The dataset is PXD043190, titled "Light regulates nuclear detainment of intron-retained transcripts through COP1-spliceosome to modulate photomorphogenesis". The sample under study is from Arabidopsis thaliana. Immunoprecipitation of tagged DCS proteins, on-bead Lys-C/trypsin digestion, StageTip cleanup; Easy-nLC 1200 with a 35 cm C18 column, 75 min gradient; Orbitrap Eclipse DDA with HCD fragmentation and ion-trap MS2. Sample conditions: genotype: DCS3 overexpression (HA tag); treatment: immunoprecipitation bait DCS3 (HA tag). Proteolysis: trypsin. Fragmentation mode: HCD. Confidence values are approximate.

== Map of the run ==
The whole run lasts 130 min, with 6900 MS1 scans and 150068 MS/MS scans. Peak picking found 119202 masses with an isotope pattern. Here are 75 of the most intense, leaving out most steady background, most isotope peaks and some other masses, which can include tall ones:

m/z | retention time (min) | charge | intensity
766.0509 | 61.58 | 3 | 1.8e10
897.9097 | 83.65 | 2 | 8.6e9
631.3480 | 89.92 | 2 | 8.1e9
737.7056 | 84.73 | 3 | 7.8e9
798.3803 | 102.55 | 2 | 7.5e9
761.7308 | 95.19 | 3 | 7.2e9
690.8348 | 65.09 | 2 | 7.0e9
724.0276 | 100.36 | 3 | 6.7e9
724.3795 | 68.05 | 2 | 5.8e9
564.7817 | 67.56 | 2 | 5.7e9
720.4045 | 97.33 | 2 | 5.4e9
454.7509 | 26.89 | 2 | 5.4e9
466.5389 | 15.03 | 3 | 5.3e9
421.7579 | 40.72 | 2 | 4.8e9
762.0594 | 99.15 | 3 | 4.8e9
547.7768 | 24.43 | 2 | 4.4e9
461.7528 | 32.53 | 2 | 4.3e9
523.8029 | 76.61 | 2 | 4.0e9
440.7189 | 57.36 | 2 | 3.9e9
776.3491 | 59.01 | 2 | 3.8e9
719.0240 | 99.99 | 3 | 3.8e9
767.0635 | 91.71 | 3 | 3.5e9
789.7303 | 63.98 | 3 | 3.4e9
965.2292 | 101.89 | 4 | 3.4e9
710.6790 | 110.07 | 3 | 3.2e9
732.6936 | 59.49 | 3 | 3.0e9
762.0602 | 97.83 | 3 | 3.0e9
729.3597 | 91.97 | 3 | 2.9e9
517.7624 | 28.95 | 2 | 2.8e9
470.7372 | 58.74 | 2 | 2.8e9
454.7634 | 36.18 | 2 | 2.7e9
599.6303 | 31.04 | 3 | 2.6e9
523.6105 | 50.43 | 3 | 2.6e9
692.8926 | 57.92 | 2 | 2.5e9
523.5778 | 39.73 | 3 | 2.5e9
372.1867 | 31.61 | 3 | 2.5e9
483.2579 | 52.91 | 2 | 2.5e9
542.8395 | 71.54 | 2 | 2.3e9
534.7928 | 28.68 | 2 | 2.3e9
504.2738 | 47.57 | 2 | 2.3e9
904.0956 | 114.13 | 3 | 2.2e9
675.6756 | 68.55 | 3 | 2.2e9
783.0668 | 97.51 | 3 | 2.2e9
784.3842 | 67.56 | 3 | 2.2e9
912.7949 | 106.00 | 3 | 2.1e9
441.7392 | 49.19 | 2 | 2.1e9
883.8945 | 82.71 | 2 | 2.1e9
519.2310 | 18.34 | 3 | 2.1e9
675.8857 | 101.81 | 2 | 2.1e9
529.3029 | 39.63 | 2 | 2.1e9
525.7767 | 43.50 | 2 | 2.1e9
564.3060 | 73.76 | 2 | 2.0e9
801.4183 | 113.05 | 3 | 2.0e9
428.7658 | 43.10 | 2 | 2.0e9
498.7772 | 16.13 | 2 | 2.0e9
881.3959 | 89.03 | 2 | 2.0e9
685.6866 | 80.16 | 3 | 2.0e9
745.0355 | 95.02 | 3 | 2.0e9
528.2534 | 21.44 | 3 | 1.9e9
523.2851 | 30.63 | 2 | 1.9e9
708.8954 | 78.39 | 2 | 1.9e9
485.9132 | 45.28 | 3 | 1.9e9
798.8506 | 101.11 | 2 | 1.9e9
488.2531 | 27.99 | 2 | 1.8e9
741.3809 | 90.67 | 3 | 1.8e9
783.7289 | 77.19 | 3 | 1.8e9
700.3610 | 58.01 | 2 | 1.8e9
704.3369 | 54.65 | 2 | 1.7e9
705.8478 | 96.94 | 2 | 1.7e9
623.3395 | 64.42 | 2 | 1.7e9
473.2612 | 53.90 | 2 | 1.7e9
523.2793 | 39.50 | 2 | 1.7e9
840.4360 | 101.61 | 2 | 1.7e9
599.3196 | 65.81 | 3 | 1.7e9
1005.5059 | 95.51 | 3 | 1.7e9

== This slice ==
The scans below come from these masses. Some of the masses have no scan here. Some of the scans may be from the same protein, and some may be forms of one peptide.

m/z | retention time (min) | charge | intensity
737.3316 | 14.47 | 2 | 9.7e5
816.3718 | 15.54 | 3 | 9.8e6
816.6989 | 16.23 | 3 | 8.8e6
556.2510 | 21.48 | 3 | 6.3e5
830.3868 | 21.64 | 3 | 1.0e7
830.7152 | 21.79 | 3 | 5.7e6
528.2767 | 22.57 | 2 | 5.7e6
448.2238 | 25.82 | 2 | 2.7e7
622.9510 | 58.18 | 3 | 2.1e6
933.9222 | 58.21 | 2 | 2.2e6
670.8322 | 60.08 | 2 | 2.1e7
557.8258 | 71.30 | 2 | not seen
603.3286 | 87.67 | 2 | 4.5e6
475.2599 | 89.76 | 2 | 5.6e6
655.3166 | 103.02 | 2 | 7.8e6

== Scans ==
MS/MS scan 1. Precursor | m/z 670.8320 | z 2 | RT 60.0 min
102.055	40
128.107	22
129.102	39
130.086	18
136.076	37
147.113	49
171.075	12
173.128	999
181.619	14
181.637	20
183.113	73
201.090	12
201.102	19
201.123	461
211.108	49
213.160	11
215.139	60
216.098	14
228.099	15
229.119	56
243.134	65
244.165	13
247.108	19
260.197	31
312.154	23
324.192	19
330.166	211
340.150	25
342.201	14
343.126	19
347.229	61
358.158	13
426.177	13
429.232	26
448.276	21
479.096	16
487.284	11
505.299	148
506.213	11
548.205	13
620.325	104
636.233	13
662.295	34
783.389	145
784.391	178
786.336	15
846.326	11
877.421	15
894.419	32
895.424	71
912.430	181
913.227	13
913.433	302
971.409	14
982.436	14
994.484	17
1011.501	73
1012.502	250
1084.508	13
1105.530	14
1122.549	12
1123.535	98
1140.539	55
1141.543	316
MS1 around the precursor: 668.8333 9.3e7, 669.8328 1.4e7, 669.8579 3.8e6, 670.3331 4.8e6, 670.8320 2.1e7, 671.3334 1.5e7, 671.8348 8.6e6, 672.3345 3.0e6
Peak annotations: 147.113 is y_1+, 260.197 is y_2+, 347.229 is y_3+, 448.276 is y_4+, 505.299 is y_5+, 620.325 is y_6+, 783.389 is y_7+, 912.430 is y_8+, 1011.501 is y_9+, 1140.539 is y_10+, 201.123 is b_2+, 330.166 is b_3+, 429.232 is b_4+, 129.102 is y_1-H2O+, 130.086 is y_1-NH3+, 487.284 is y_5-H2O+, 894.419 is y_8-H2O+, 183.113 is b_2-H2O+, 312.154 is b_3-H2O+, 173.128 is a_2+, 211.108 is internal-EV-H2O, 215.139 is internal-IE-CO, 229.119 is internal-EV, 243.134 is internal-IE, 324.192 is internal-IEV-H2O, 340.150 is internal-EVE-H2O, 342.201 is internal-IEV, 358.158 is internal-EVE, 102.055 is immonium E, 136.076 is immonium Y
Sequence: SIEVEYDGTSLK (firm, 99%)
Source protein: Jacalin-related lectin 5 (JAL5, Q9ZU23)

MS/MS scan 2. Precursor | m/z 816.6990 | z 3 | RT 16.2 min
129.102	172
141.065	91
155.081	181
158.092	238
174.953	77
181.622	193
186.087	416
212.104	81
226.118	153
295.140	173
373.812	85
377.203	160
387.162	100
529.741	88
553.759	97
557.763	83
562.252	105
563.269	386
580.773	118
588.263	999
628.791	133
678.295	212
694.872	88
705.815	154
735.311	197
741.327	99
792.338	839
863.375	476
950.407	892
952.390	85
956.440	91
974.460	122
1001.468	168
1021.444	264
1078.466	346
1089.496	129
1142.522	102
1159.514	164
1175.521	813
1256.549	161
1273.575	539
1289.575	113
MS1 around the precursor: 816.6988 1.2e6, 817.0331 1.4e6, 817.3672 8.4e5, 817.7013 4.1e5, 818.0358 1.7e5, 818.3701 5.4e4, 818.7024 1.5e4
Peak annotations: 377.203 is y_3+, 563.269 is y_5+, 678.295 is y_6+, 735.311 is y_7+, 792.338 is y_8+, 863.375 is y_9+, 950.407 is y_10+, 1021.444 is y_11+, 1078.466 is y_12+, 1175.521 is y_13+, 588.263 is y_13++, 1289.575 is y_14+, 186.087 is b_2+, 387.162 is b_5+, 1001.468 is b_12+, 529.741 is b_13++, 1273.575 is b_15+, 129.102 is y_1-H2O+, 1256.549 is b_15-NH3+, 705.815 is b_17-NH3++, 741.327 is b_18-NH3++, 158.092 is a_2+, 155.081 is internal-PG, 212.104 is internal-NP, 226.118 is internal-PGA
Sequence: NAGGSKPSSGSAGTNPGASAGGN[+0.9840]GETEK (firm, 98%)
Source protein: Jacalin-related lectin 5 (JAL5, Q9ZU23)

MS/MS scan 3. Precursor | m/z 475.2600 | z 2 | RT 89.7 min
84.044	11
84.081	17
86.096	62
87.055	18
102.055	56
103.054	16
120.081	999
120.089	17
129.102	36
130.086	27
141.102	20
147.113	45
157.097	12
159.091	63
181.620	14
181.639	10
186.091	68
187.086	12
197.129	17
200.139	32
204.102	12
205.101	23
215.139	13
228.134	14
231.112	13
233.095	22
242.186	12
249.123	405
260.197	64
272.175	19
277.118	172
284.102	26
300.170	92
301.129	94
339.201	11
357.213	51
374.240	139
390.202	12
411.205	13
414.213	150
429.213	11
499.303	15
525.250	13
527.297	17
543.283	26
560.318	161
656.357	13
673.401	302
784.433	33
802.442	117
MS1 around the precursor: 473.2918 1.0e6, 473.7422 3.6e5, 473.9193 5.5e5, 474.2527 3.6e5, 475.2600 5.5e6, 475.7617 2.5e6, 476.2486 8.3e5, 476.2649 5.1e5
Peak annotations: 147.113 is y_1+, 260.197 is y_2+, 374.240 is y_3+, 560.318 is y_4+, 673.401 is y_5+, 802.442 is y_6+, 277.118 is b_2+, 390.202 is b_3+, 129.102 is y_1-H2O+, 130.086 is y_1-NH3+, 242.186 is y_2-H2O+, 357.213 is y_3-NH3+, 784.433 is y_6-H2O+, 249.123 is a_2+, 200.139 is internal-NL-CO, 228.134 is internal-NL, 272.175 is internal-LW-CO, 300.170 is internal-LW, 301.129 is internal-WN, 411.205 is internal-ELW-H2O, 414.213 is internal-LWN, 429.213 is internal-ELW, 527.297 is internal-LWNL, 84.044 is immonium E-H2O, 84.081 is immonium K-NH3, 86.096 is immonium L/I, 87.055 is immonium N, 102.055 is immonium E, 120.081 is immonium F, 159.091 is immonium W
Sequence: FELWNLK (firm, 99%)
Source protein: V-type proton ATPase subunit a3 (VHA-a3, Q8W4S4)

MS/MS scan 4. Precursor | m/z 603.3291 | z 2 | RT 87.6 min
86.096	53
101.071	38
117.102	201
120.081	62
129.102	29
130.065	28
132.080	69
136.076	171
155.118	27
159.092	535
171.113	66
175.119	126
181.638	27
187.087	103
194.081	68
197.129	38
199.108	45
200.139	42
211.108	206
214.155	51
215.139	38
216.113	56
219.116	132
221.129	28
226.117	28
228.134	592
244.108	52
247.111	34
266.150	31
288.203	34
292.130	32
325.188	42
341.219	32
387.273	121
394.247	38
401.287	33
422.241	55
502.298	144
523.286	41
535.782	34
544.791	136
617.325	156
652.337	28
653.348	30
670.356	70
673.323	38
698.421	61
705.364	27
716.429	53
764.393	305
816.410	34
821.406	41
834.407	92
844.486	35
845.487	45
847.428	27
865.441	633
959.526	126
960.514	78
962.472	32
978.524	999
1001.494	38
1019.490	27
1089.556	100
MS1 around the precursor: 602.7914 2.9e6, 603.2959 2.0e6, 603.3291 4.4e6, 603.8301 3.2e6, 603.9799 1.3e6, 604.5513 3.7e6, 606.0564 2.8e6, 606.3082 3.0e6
Peak annotations: 175.119 is y_1+, 288.203 is y_2+, 387.273 is y_3+, 502.298 is y_4+, 617.325 is y_5+, 764.393 is y_6+, 865.441 is y_7+, 978.524 is y_8+, 228.134 is b_2+, 341.219 is b_3+, 847.428 is y_7-H2O+, 960.514 is y_8-H2O+, 1089.556 is y_9-NH3+, 544.791 is y_9-H2O++, 211.108 is b_2-NH3+, 200.139 is a_2+, 197.129 is internal-LT-H2O, 215.139 is internal-LT, 86.096 is immonium L/I, 101.071 is immonium Q, 120.081 is immonium F
Sequence: VQLTFDDVIR (firm, 99%)
Source protein: Jacalin-related lectin 5 (JAL5, Q9ZU23)

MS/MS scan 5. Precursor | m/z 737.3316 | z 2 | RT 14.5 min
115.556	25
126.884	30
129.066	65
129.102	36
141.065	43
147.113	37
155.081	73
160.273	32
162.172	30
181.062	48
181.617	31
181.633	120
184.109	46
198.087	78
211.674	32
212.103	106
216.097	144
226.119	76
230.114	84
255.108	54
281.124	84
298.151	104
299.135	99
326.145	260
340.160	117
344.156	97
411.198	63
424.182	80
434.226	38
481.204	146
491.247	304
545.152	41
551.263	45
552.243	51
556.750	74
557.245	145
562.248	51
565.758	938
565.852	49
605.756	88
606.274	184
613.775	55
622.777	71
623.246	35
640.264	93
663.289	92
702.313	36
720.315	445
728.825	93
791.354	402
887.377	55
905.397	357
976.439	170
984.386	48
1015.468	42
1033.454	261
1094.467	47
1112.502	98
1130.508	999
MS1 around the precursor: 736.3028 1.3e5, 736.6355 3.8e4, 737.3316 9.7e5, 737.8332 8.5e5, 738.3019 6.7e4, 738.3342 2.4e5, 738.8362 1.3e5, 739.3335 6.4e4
Peak annotations: 147.113 is y_1+, 434.226 is y_4+, 491.247 is y_5+, 606.274 is y_6+, 663.289 is y_7+, 720.315 is y_8+, 791.354 is y_9+, 905.397 is y_10+, 976.439 is y_11+, 1033.454 is y_12+, 1130.508 is y_13+, 565.758 is y_13++, 622.777 is y_14++, 129.066 is b_2+, 230.114 is b_3+, 344.156 is b_4+, 129.102 is y_1-H2O+, 702.313 is y_8-H2O+, 1112.502 is y_13-H2O+, 556.750 is y_13-H2O++, 557.245 is y_13-NH3++, 613.775 is y_14-H2O++, 212.103 is b_3-H2O+, 326.145 is b_4-H2O+, 424.182 is b_5-NH3+, 481.204 is b_6-NH3+, 551.263 is b_7-H2O+, 552.243 is b_7-NH3+, 728.825 is precursor-NH3++, 155.081 is internal-PG, 198.087 is internal-TN-H2O, 216.097 is internal-TN, 226.119 is internal-PGA, 340.160 is internal-NPGA, 411.198 is internal-PGANA
Sequence: AGTNPGANAGGN[+0.9840]GGTEK (firm, 99%)
Source protein: Jacalin-related lectin 5 (JAL5, Q9ZU23)

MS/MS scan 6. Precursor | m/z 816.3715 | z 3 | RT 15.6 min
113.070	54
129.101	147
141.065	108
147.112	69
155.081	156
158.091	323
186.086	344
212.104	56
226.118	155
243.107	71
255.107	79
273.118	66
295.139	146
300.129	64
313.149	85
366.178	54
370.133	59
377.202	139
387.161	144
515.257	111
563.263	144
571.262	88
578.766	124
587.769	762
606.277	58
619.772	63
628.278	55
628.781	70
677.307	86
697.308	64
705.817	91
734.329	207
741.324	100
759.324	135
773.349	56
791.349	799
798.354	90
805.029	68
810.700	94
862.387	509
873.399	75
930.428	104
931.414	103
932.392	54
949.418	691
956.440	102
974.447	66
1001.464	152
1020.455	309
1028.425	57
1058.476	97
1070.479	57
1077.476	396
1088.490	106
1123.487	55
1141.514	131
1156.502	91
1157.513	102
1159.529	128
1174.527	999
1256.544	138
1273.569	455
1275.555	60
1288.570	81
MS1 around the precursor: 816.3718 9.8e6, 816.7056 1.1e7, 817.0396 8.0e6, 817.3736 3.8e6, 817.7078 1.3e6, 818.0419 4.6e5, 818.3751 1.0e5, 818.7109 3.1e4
Relative to scan 2, this peptide measures about 0.98 Da lighter. The peaks in common include that scan's b_2+, b_5+, b_12+, b_15+, y_3+ and y_5+. Moved by the same mass: that scan's y_6+ to 677.307, y_7+ to 734.329, y_8+ to 791.349, y_9+ to 862.387, y_10+ to 949.418.
Peak annotations: 147.112 is y_1+, 377.202 is y_3+, 563.263 is y_5+, 677.307 is y_6+, 734.329 is y_7+, 791.349 is y_8+, 862.387 is y_9+, 949.418 is y_10+, 1020.455 is y_11+, 1077.476 is y_12+, 1174.527 is y_13+, 587.769 is y_13++, 1288.570 is y_14+, 186.086 is b_2+, 243.107 is b_3+, 300.129 is b_4+, 387.161 is b_5+, 515.257 is b_6+, 930.428 is b_11+, 1001.464 is b_12+, 1058.476 is b_13+, 1159.529 is b_14+, 1273.569 is b_15+, 129.101 is y_1-H2O+, 931.414 is y_10-H2O+, 932.392 is y_10-NH3+, 578.766 is y_13-H2O++, 370.133 is b_5-NH3+, 1141.514 is b_14-H2O+, 571.262 is b_14-H2O++, 1256.544 is b_15-NH3+, 628.278 is b_15-H2O++, 628.781 is b_15-NH3++, 705.817 is b_17-NH3++, 741.324 is b_18-NH3++, 158.091 is a_2+, 810.700 is precursor-NH3+++, 155.081 is internal-PG, 212.104 is internal-NP, 226.118 is internal-PGA, 255.107 is internal-GTN-H2O, 273.118 is internal-GTN, 295.139 is internal-TNP-H2O, 313.149 is internal-TNP
Sequence: NAGGSKPSSGSAGTNPGASAGGNGETEK (firm, 99%)
Source protein: Jacalin-related lectin 5 (JAL5, Q9ZU23)

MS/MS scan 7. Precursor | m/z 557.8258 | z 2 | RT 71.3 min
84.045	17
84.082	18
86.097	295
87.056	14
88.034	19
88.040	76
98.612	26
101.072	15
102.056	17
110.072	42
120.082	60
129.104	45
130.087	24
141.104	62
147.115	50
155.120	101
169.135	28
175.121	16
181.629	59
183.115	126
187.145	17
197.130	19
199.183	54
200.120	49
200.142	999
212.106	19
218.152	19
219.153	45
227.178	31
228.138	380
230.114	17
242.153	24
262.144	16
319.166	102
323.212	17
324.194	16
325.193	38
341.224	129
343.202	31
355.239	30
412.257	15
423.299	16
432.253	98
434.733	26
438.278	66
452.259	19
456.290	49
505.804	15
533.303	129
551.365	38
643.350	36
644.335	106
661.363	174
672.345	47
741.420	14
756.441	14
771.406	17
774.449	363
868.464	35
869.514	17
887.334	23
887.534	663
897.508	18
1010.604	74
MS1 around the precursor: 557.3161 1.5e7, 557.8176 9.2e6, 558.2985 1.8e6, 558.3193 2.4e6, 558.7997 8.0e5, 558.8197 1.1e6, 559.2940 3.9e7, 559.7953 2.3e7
Peak annotations: 147.115 is y_1+, 262.144 is y_2+, 319.166 is y_3+, 432.253 is y_4+, 533.303 is y_5+, 661.363 is y_6+, 774.449 is y_7+, 887.534 is y_8+, 228.138 is b_2+, 341.224 is b_3+, 129.104 is y_1-H2O+, 130.087 is y_1-NH3+, 643.350 is y_6-H2O+, 644.335 is y_6-NH3+, 756.441 is y_7-H2O+, 323.212 is b_3-H2O+, 324.194 is b_3-NH3+, 87.056 is a_1+, 200.142 is a_2+, 199.183 is internal-IL-CO, 227.178 is internal-IL, 242.153 is internal-LQ, 325.193 is internal-LQT-H2O, 343.202 is internal-LQT, 355.239 is internal-LLQ, 456.290 is internal-LLQT, 84.045 is immonium Q-NH3, 84.082 is immonium K-NH3, 86.097 is immonium L/I, 88.040 is immonium D, 101.072 is immonium Q
Sequence: NILLQTIGDK (firm, 99%)
Source protein: V-type proton ATPase subunit a3 (VHA-a3, Q8W4S4)

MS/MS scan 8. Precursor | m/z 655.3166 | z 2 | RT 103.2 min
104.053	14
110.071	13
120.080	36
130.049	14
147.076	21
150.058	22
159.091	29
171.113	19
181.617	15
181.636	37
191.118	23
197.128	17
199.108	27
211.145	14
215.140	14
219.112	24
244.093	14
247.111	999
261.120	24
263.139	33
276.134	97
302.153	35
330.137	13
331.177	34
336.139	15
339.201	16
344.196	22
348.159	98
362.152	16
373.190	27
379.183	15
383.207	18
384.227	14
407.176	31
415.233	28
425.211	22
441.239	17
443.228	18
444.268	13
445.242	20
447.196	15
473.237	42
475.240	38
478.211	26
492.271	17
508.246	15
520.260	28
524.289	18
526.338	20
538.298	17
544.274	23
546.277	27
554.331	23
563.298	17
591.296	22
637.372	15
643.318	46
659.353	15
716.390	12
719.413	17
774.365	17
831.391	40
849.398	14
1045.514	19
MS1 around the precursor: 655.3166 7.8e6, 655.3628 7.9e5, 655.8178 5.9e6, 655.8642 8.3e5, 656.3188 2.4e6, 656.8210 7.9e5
Peak annotations: 150.058 is y_1+, 247.111 is y_2+, 348.159 is y_3+, 219.112 is b_2+, 276.134 is b_3+, 407.176 is b_4+, 520.260 is b_5+, 591.296 is b_6+, 849.398 is b_10+, 443.228 is y_4-H2O+, 774.365 is b_9-H2O+, 831.391 is b_10-H2O+, 1045.514 is b_12-H2O+, 191.118 is a_2+, 563.298 is a_6+, 171.113 is internal-GI, 197.128 is internal-IT-H2O, 199.108 is internal-TP, 215.140 is internal-IT, 302.153 is internal-GML, 336.139 is internal-FGM, 373.190 is internal-GMLA, 104.053 is immonium M, 120.080 is immonium F
Sequence: AFGMLAGGSGITPM (firm, 99%)
Source protein: NADH--cytochrome b5 reductase 1 (CBR1, Q9ZNT1)

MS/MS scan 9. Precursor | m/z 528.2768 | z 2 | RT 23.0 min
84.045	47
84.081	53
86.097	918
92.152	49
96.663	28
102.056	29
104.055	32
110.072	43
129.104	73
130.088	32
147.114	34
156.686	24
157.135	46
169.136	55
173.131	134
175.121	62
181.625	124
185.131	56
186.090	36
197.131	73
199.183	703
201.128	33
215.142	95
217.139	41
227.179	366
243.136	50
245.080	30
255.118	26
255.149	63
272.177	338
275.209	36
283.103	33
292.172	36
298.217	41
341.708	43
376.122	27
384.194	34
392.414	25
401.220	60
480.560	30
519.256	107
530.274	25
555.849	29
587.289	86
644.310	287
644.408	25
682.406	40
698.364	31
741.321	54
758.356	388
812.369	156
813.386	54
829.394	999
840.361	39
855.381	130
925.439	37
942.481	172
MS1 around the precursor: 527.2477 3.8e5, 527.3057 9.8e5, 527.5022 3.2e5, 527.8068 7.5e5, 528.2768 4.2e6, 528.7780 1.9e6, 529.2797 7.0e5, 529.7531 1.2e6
Peak annotations: 175.121 is y_1+, 272.177 is y_2+, 401.220 is y_3+, 587.289 is y_5+, 644.310 is y_6+, 758.356 is y_7+, 829.394 is y_8+, 942.481 is y_9+, 227.179 is b_2+, 298.217 is b_3+, 255.149 is y_2-NH3+, 384.194 is y_3-NH3+, 812.369 is y_8-NH3+, 199.183 is a_2+, 157.135 is internal-LA-CO, 185.131 is internal-LA, 186.090 is internal-AN, 84.045 is immonium E-H2O, 86.097 is immonium L/I, 102.056 is immonium E
Sequence: ILANGGEEPR (firm, 99%)
Source protein: Probable 2-oxoacid dependent dioxygenase (GSL-OH, Q9SKK4)

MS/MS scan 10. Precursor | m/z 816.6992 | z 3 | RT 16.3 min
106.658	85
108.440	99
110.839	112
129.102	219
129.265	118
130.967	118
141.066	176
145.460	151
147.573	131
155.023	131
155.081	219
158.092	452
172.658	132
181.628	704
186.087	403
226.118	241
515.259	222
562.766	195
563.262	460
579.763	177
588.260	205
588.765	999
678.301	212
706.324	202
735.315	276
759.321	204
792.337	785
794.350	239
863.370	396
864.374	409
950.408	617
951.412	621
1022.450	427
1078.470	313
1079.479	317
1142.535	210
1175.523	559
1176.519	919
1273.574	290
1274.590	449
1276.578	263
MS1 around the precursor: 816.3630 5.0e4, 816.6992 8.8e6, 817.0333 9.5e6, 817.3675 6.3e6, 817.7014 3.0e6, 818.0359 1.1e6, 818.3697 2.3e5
Same precursor as scan 2 and at about the same time. Shared peaks include scan 2's y_6+, y_7+, y_8+, y_9+, y_10+, y_12+, y_13+ and y_13++.
Peak annotations: 563.262 is y_5+, 678.301 is y_6+, 735.315 is y_7+, 792.337 is y_8+, 863.370 is y_9+, 950.408 is y_10+, 1078.470 is y_12+, 1175.523 is y_13+, 588.260 is y_13++, 186.087 is b_2+, 515.259 is b_6+, 1273.574 is b_15+, 129.102 is y_1-H2O+, 794.350 is y_18-H2O++, 1022.450 is y_23-H2O++, 158.092 is a_2+, 155.081 is internal-PG, 226.118 is internal-PGA, 864.374 is y_9+ iso1, 951.412 is y_10+ iso1, 1079.479 is y_12+ iso1
Sequence: NAGGSKPSSGSAGTNPGASAGGN[+0.9840]GETEK (good, 90%)
Source protein: Jacalin-related lectin 5 (JAL5, Q9ZU23)

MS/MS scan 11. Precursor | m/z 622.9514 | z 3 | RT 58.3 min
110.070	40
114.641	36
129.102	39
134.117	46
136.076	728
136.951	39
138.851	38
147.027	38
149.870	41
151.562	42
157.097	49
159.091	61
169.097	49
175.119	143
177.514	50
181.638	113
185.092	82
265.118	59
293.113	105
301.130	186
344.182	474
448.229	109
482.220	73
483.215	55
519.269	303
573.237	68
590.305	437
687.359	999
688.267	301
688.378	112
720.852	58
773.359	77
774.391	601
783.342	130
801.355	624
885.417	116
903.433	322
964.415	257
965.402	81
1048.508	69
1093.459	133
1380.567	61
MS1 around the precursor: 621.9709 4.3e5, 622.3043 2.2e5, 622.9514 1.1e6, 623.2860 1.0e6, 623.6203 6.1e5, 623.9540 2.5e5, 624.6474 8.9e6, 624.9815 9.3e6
Peak annotations: 175.119 is y_1+, 448.229 is y_3+, 519.269 is y_4+, 590.305 is y_5+, 687.359 is y_6+, 344.182 is y_6++, 774.391 is y_7+, 903.433 is y_8+, 301.130 is b_2+, 573.237 is b_5+, 688.267 is b_6+, 801.355 is b_7+, 964.415 is b_8+, 1093.459 is b_9+, 885.417 is y_8-H2O+, 783.342 is b_7-H2O+, 773.359 is a_7+, 157.097 is internal-SP-CO, 169.097 is internal-PA, 185.092 is internal-SP, 265.118 is internal-YE-CO, 293.113 is internal-YE, 110.070 is immonium H, 136.076 is immonium Y, 159.091 is immonium W
Sequence: YHSNADLYESPAASWR (firm, 99%)
Source protein: Probable 2-oxoacid dependent dioxygenase (GSL-OH, Q9SKK4)

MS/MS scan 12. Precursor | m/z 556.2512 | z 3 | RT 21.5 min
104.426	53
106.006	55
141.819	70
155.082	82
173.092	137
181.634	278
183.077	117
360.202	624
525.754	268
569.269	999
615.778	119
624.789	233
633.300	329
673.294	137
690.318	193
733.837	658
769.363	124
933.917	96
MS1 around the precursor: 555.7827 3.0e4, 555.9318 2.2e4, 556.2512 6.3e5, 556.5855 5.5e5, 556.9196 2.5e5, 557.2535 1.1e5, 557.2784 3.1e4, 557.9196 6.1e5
Peak annotations: 360.202 is y_6++, 525.754 is y_9++, 569.269 is y_10++, 633.300 is y_11++, 690.318 is y_12++, 733.837 is y_13++, 769.363 is y_14++, 624.789 is y_11-NH3++, 183.077 is b_2-H2O+, 173.092 is a_2+, 155.082 is internal-PG
Sequence: EASNQSSEDSRFPGR (firm, 99%)
Source protein: Rhomboid-like protein 15 (RBL15, Q8LB17)

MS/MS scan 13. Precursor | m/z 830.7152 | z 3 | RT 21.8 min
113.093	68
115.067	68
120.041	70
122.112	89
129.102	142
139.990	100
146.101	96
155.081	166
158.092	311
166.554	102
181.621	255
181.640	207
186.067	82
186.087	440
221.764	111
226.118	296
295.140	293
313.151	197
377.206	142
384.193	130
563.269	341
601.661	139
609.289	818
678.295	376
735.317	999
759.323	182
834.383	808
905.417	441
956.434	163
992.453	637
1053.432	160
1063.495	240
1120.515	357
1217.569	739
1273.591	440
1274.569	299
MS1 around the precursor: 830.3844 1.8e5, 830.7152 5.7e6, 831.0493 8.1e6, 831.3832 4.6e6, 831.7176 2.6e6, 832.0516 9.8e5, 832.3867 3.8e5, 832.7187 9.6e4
Peak annotations: 377.206 is y_3+, 563.269 is y_5+, 678.295 is y_6+, 735.317 is y_7+, 834.383 is y_8+, 905.417 is y_9+, 992.453 is y_10+, 1063.495 is y_11+, 1120.515 is y_12+, 1217.569 is y_13+, 609.289 is y_13++, 186.087 is b_2+, 1273.591 is b_15+, 129.102 is y_1-H2O+, 158.092 is a_2+, 155.081 is internal-PG, 226.118 is internal-PGA, 295.140 is internal-TNP-H2O, 313.151 is internal-TNP
Sequence: NAGGSKPSSGSAGTNPGASAVGN[+0.9840]GETEK (good, 90%)
Source protein: Jacalin-related lectin 5 (JAL5, Q9ZU23)

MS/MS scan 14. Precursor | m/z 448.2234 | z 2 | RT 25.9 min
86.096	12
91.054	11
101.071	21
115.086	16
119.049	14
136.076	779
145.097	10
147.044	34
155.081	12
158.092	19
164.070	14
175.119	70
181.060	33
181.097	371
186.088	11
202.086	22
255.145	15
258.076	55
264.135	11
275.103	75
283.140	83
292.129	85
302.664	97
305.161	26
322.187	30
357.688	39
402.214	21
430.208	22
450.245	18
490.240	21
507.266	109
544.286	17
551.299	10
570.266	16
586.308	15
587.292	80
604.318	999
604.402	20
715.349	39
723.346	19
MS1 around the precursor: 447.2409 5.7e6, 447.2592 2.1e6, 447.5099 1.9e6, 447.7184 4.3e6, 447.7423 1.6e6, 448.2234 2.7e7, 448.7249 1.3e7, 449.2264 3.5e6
Peak annotations: 175.119 is y_1+, 322.187 is y_2+, 450.245 is y_3+, 507.266 is y_4+, 604.318 is y_5+, 302.664 is y_5++, 292.129 is b_2+, 158.092 is y_1-NH3+, 305.161 is y_2-NH3+, 490.240 is y_4-NH3+, 587.292 is y_5-NH3+, 715.349 is y_6-NH3+, 275.103 is b_2-NH3+, 264.135 is a_2+, 155.081 is internal-PG, 186.088 is internal-GQ, 283.140 is internal-QPG, 430.208 is internal-PGQF, 101.071 is immonium Q, 136.076 is immonium Y
Sequence: YQPGQFR (firm, 99%)
Source protein: NADH--cytochrome b5 reductase 1 (CBR1, Q9ZNT1)

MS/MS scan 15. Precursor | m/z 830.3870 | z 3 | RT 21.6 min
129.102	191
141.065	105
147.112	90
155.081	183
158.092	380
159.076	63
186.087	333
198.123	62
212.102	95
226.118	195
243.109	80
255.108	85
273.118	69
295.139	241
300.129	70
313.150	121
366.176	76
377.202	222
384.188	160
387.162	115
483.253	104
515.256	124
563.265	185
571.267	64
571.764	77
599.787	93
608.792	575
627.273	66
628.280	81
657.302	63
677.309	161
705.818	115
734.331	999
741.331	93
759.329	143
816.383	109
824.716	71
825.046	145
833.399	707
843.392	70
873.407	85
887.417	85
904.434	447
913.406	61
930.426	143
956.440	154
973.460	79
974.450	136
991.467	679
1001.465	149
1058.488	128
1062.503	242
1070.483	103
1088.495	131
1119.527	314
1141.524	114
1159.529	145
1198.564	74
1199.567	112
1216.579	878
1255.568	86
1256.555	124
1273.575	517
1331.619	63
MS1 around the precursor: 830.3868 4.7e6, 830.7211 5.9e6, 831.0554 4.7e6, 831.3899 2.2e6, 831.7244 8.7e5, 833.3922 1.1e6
Compared with scan 13, this peptide measures about 0.98 Da lighter. Recurring here: that scan's b_2+, b_15+, y_3+ and y_5+. Shifted by that mass: scan 13's y_6+ to 677.309, y_7+ to 734.331, y_8+ to 833.399, y_9+ to 904.434, y_10+ to 991.467.
Peak annotations: 147.112 is y_1+, 377.202 is y_3+, 563.265 is y_5+, 677.309 is y_6+, 734.331 is y_7+, 833.399 is y_8+, 904.434 is y_9+, 991.467 is y_10+, 1062.503 is y_11+, 1119.527 is y_12+, 1216.579 is y_13+, 608.792 is y_13++, 186.087 is b_2+, 243.109 is b_3+, 300.129 is b_4+, 387.162 is b_5+, 515.256 is b_6+, 843.392 is b_10+, 930.426 is b_11+, 1001.465 is b_12+, 1058.488 is b_13+, 1159.529 is b_14+, 1273.575 is b_15+, 129.102 is y_1-H2O+, 887.417 is y_9-NH3+, 973.460 is y_10-H2O+, 974.450 is y_10-NH3+, 1198.564 is y_13-H2O+, 599.787 is y_13-H2O++, 657.302 is y_14-NH3++, 913.406 is b_11-NH3+, 1141.524 is b_14-H2O+, 571.267 is b_14-H2O++, 1255.568 is b_15-H2O+, 1256.555 is b_15-NH3+, 628.280 is b_15-H2O++, 705.818 is b_17-NH3++, 741.331 is b_18-NH3++, 158.092 is a_2+, 824.716 is precursor-NH3+++, 141.065 is internal-SA-H2O, 155.081 is internal-PG, 159.076 is internal-SA, 212.102 is internal-NP, 226.118 is internal-PGA, 255.108 is internal-GTN-H2O, 273.118 is internal-GTN, 295.139 is internal-TNP-H2O, 313.150 is internal-TNP, 384.188 is internal-PGASA, 483.253 is internal-PGASAV, 571.764 is b_14-H2O++ iso1, 825.046 is precursor-NH3+++ iso1
Sequence: NAGGSKPSSGSAGTNPGASAVGNGETEK (firm, 99%)
Source protein: Jacalin-related lectin 5 (JAL5, Q9ZU23)

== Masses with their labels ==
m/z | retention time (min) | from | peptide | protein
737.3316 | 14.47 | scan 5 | AGTNPGANAGGN[+0.9840]GGTEK | JAL5
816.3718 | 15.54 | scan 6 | NAGGSKPSSGSAGTNPGASAGGNGETEK | JAL5
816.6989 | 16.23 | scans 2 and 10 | NAGGSKPSSGSAGTNPGASAGGN[+0.9840]GETEK | JAL5
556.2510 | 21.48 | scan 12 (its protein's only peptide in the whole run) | EASNQSSEDSRFPGR | RBL15 (rests on one peptide)
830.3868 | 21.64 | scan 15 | NAGGSKPSSGSAGTNPGASAVGNGETEK | JAL5
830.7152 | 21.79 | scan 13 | NAGGSKPSSGSAGTNPGASAVGN[+0.9840]GETEK | JAL5
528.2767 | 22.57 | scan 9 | ILANGGEEPR | GSL-OH
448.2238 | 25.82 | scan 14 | YQPGQFR | CBR1
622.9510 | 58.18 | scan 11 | YHSNADLYESPAASWR | GSL-OH
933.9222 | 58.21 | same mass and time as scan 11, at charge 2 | YHSNADLYESPAASWR | GSL-OH
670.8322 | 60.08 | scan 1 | SIEVEYDGTSLK | JAL5
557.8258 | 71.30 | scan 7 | NILLQTIGDK | VHA-a3
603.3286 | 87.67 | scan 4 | VQLTFDDVIR | JAL5
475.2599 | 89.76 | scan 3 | FELWNLK | VHA-a3
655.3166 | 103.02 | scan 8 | AFGMLAGGSGITPM | CBR1

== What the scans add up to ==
- Scans 1, 2, 4, 5, 6, 10, 13 and 15: 5 peptides of Jacalin-related lectin 5 (JAL5, Q9ZU23). These scans cover residues 14-35, 167-222 and 234-250 of its 730 residues.
- Scans 3 and 7: 2 peptides of V-type proton ATPase subunit a3 (VHA-a3, Q8W4S4). These scans cover residues 303-319 of its 821 residues.
- Scans 8 and 14: 2 peptides of NADH--cytochrome b5 reductase 1 (CBR1, Q9ZNT1). These scans cover residues 148-168 of its 281 residues.
- Scans 9 and 11: 2 peptides of Probable 2-oxoacid dependent dioxygenase (GSL-OH, Q9SKK4). These scans cover residues 131-146 and 289-298 of its 359 residues.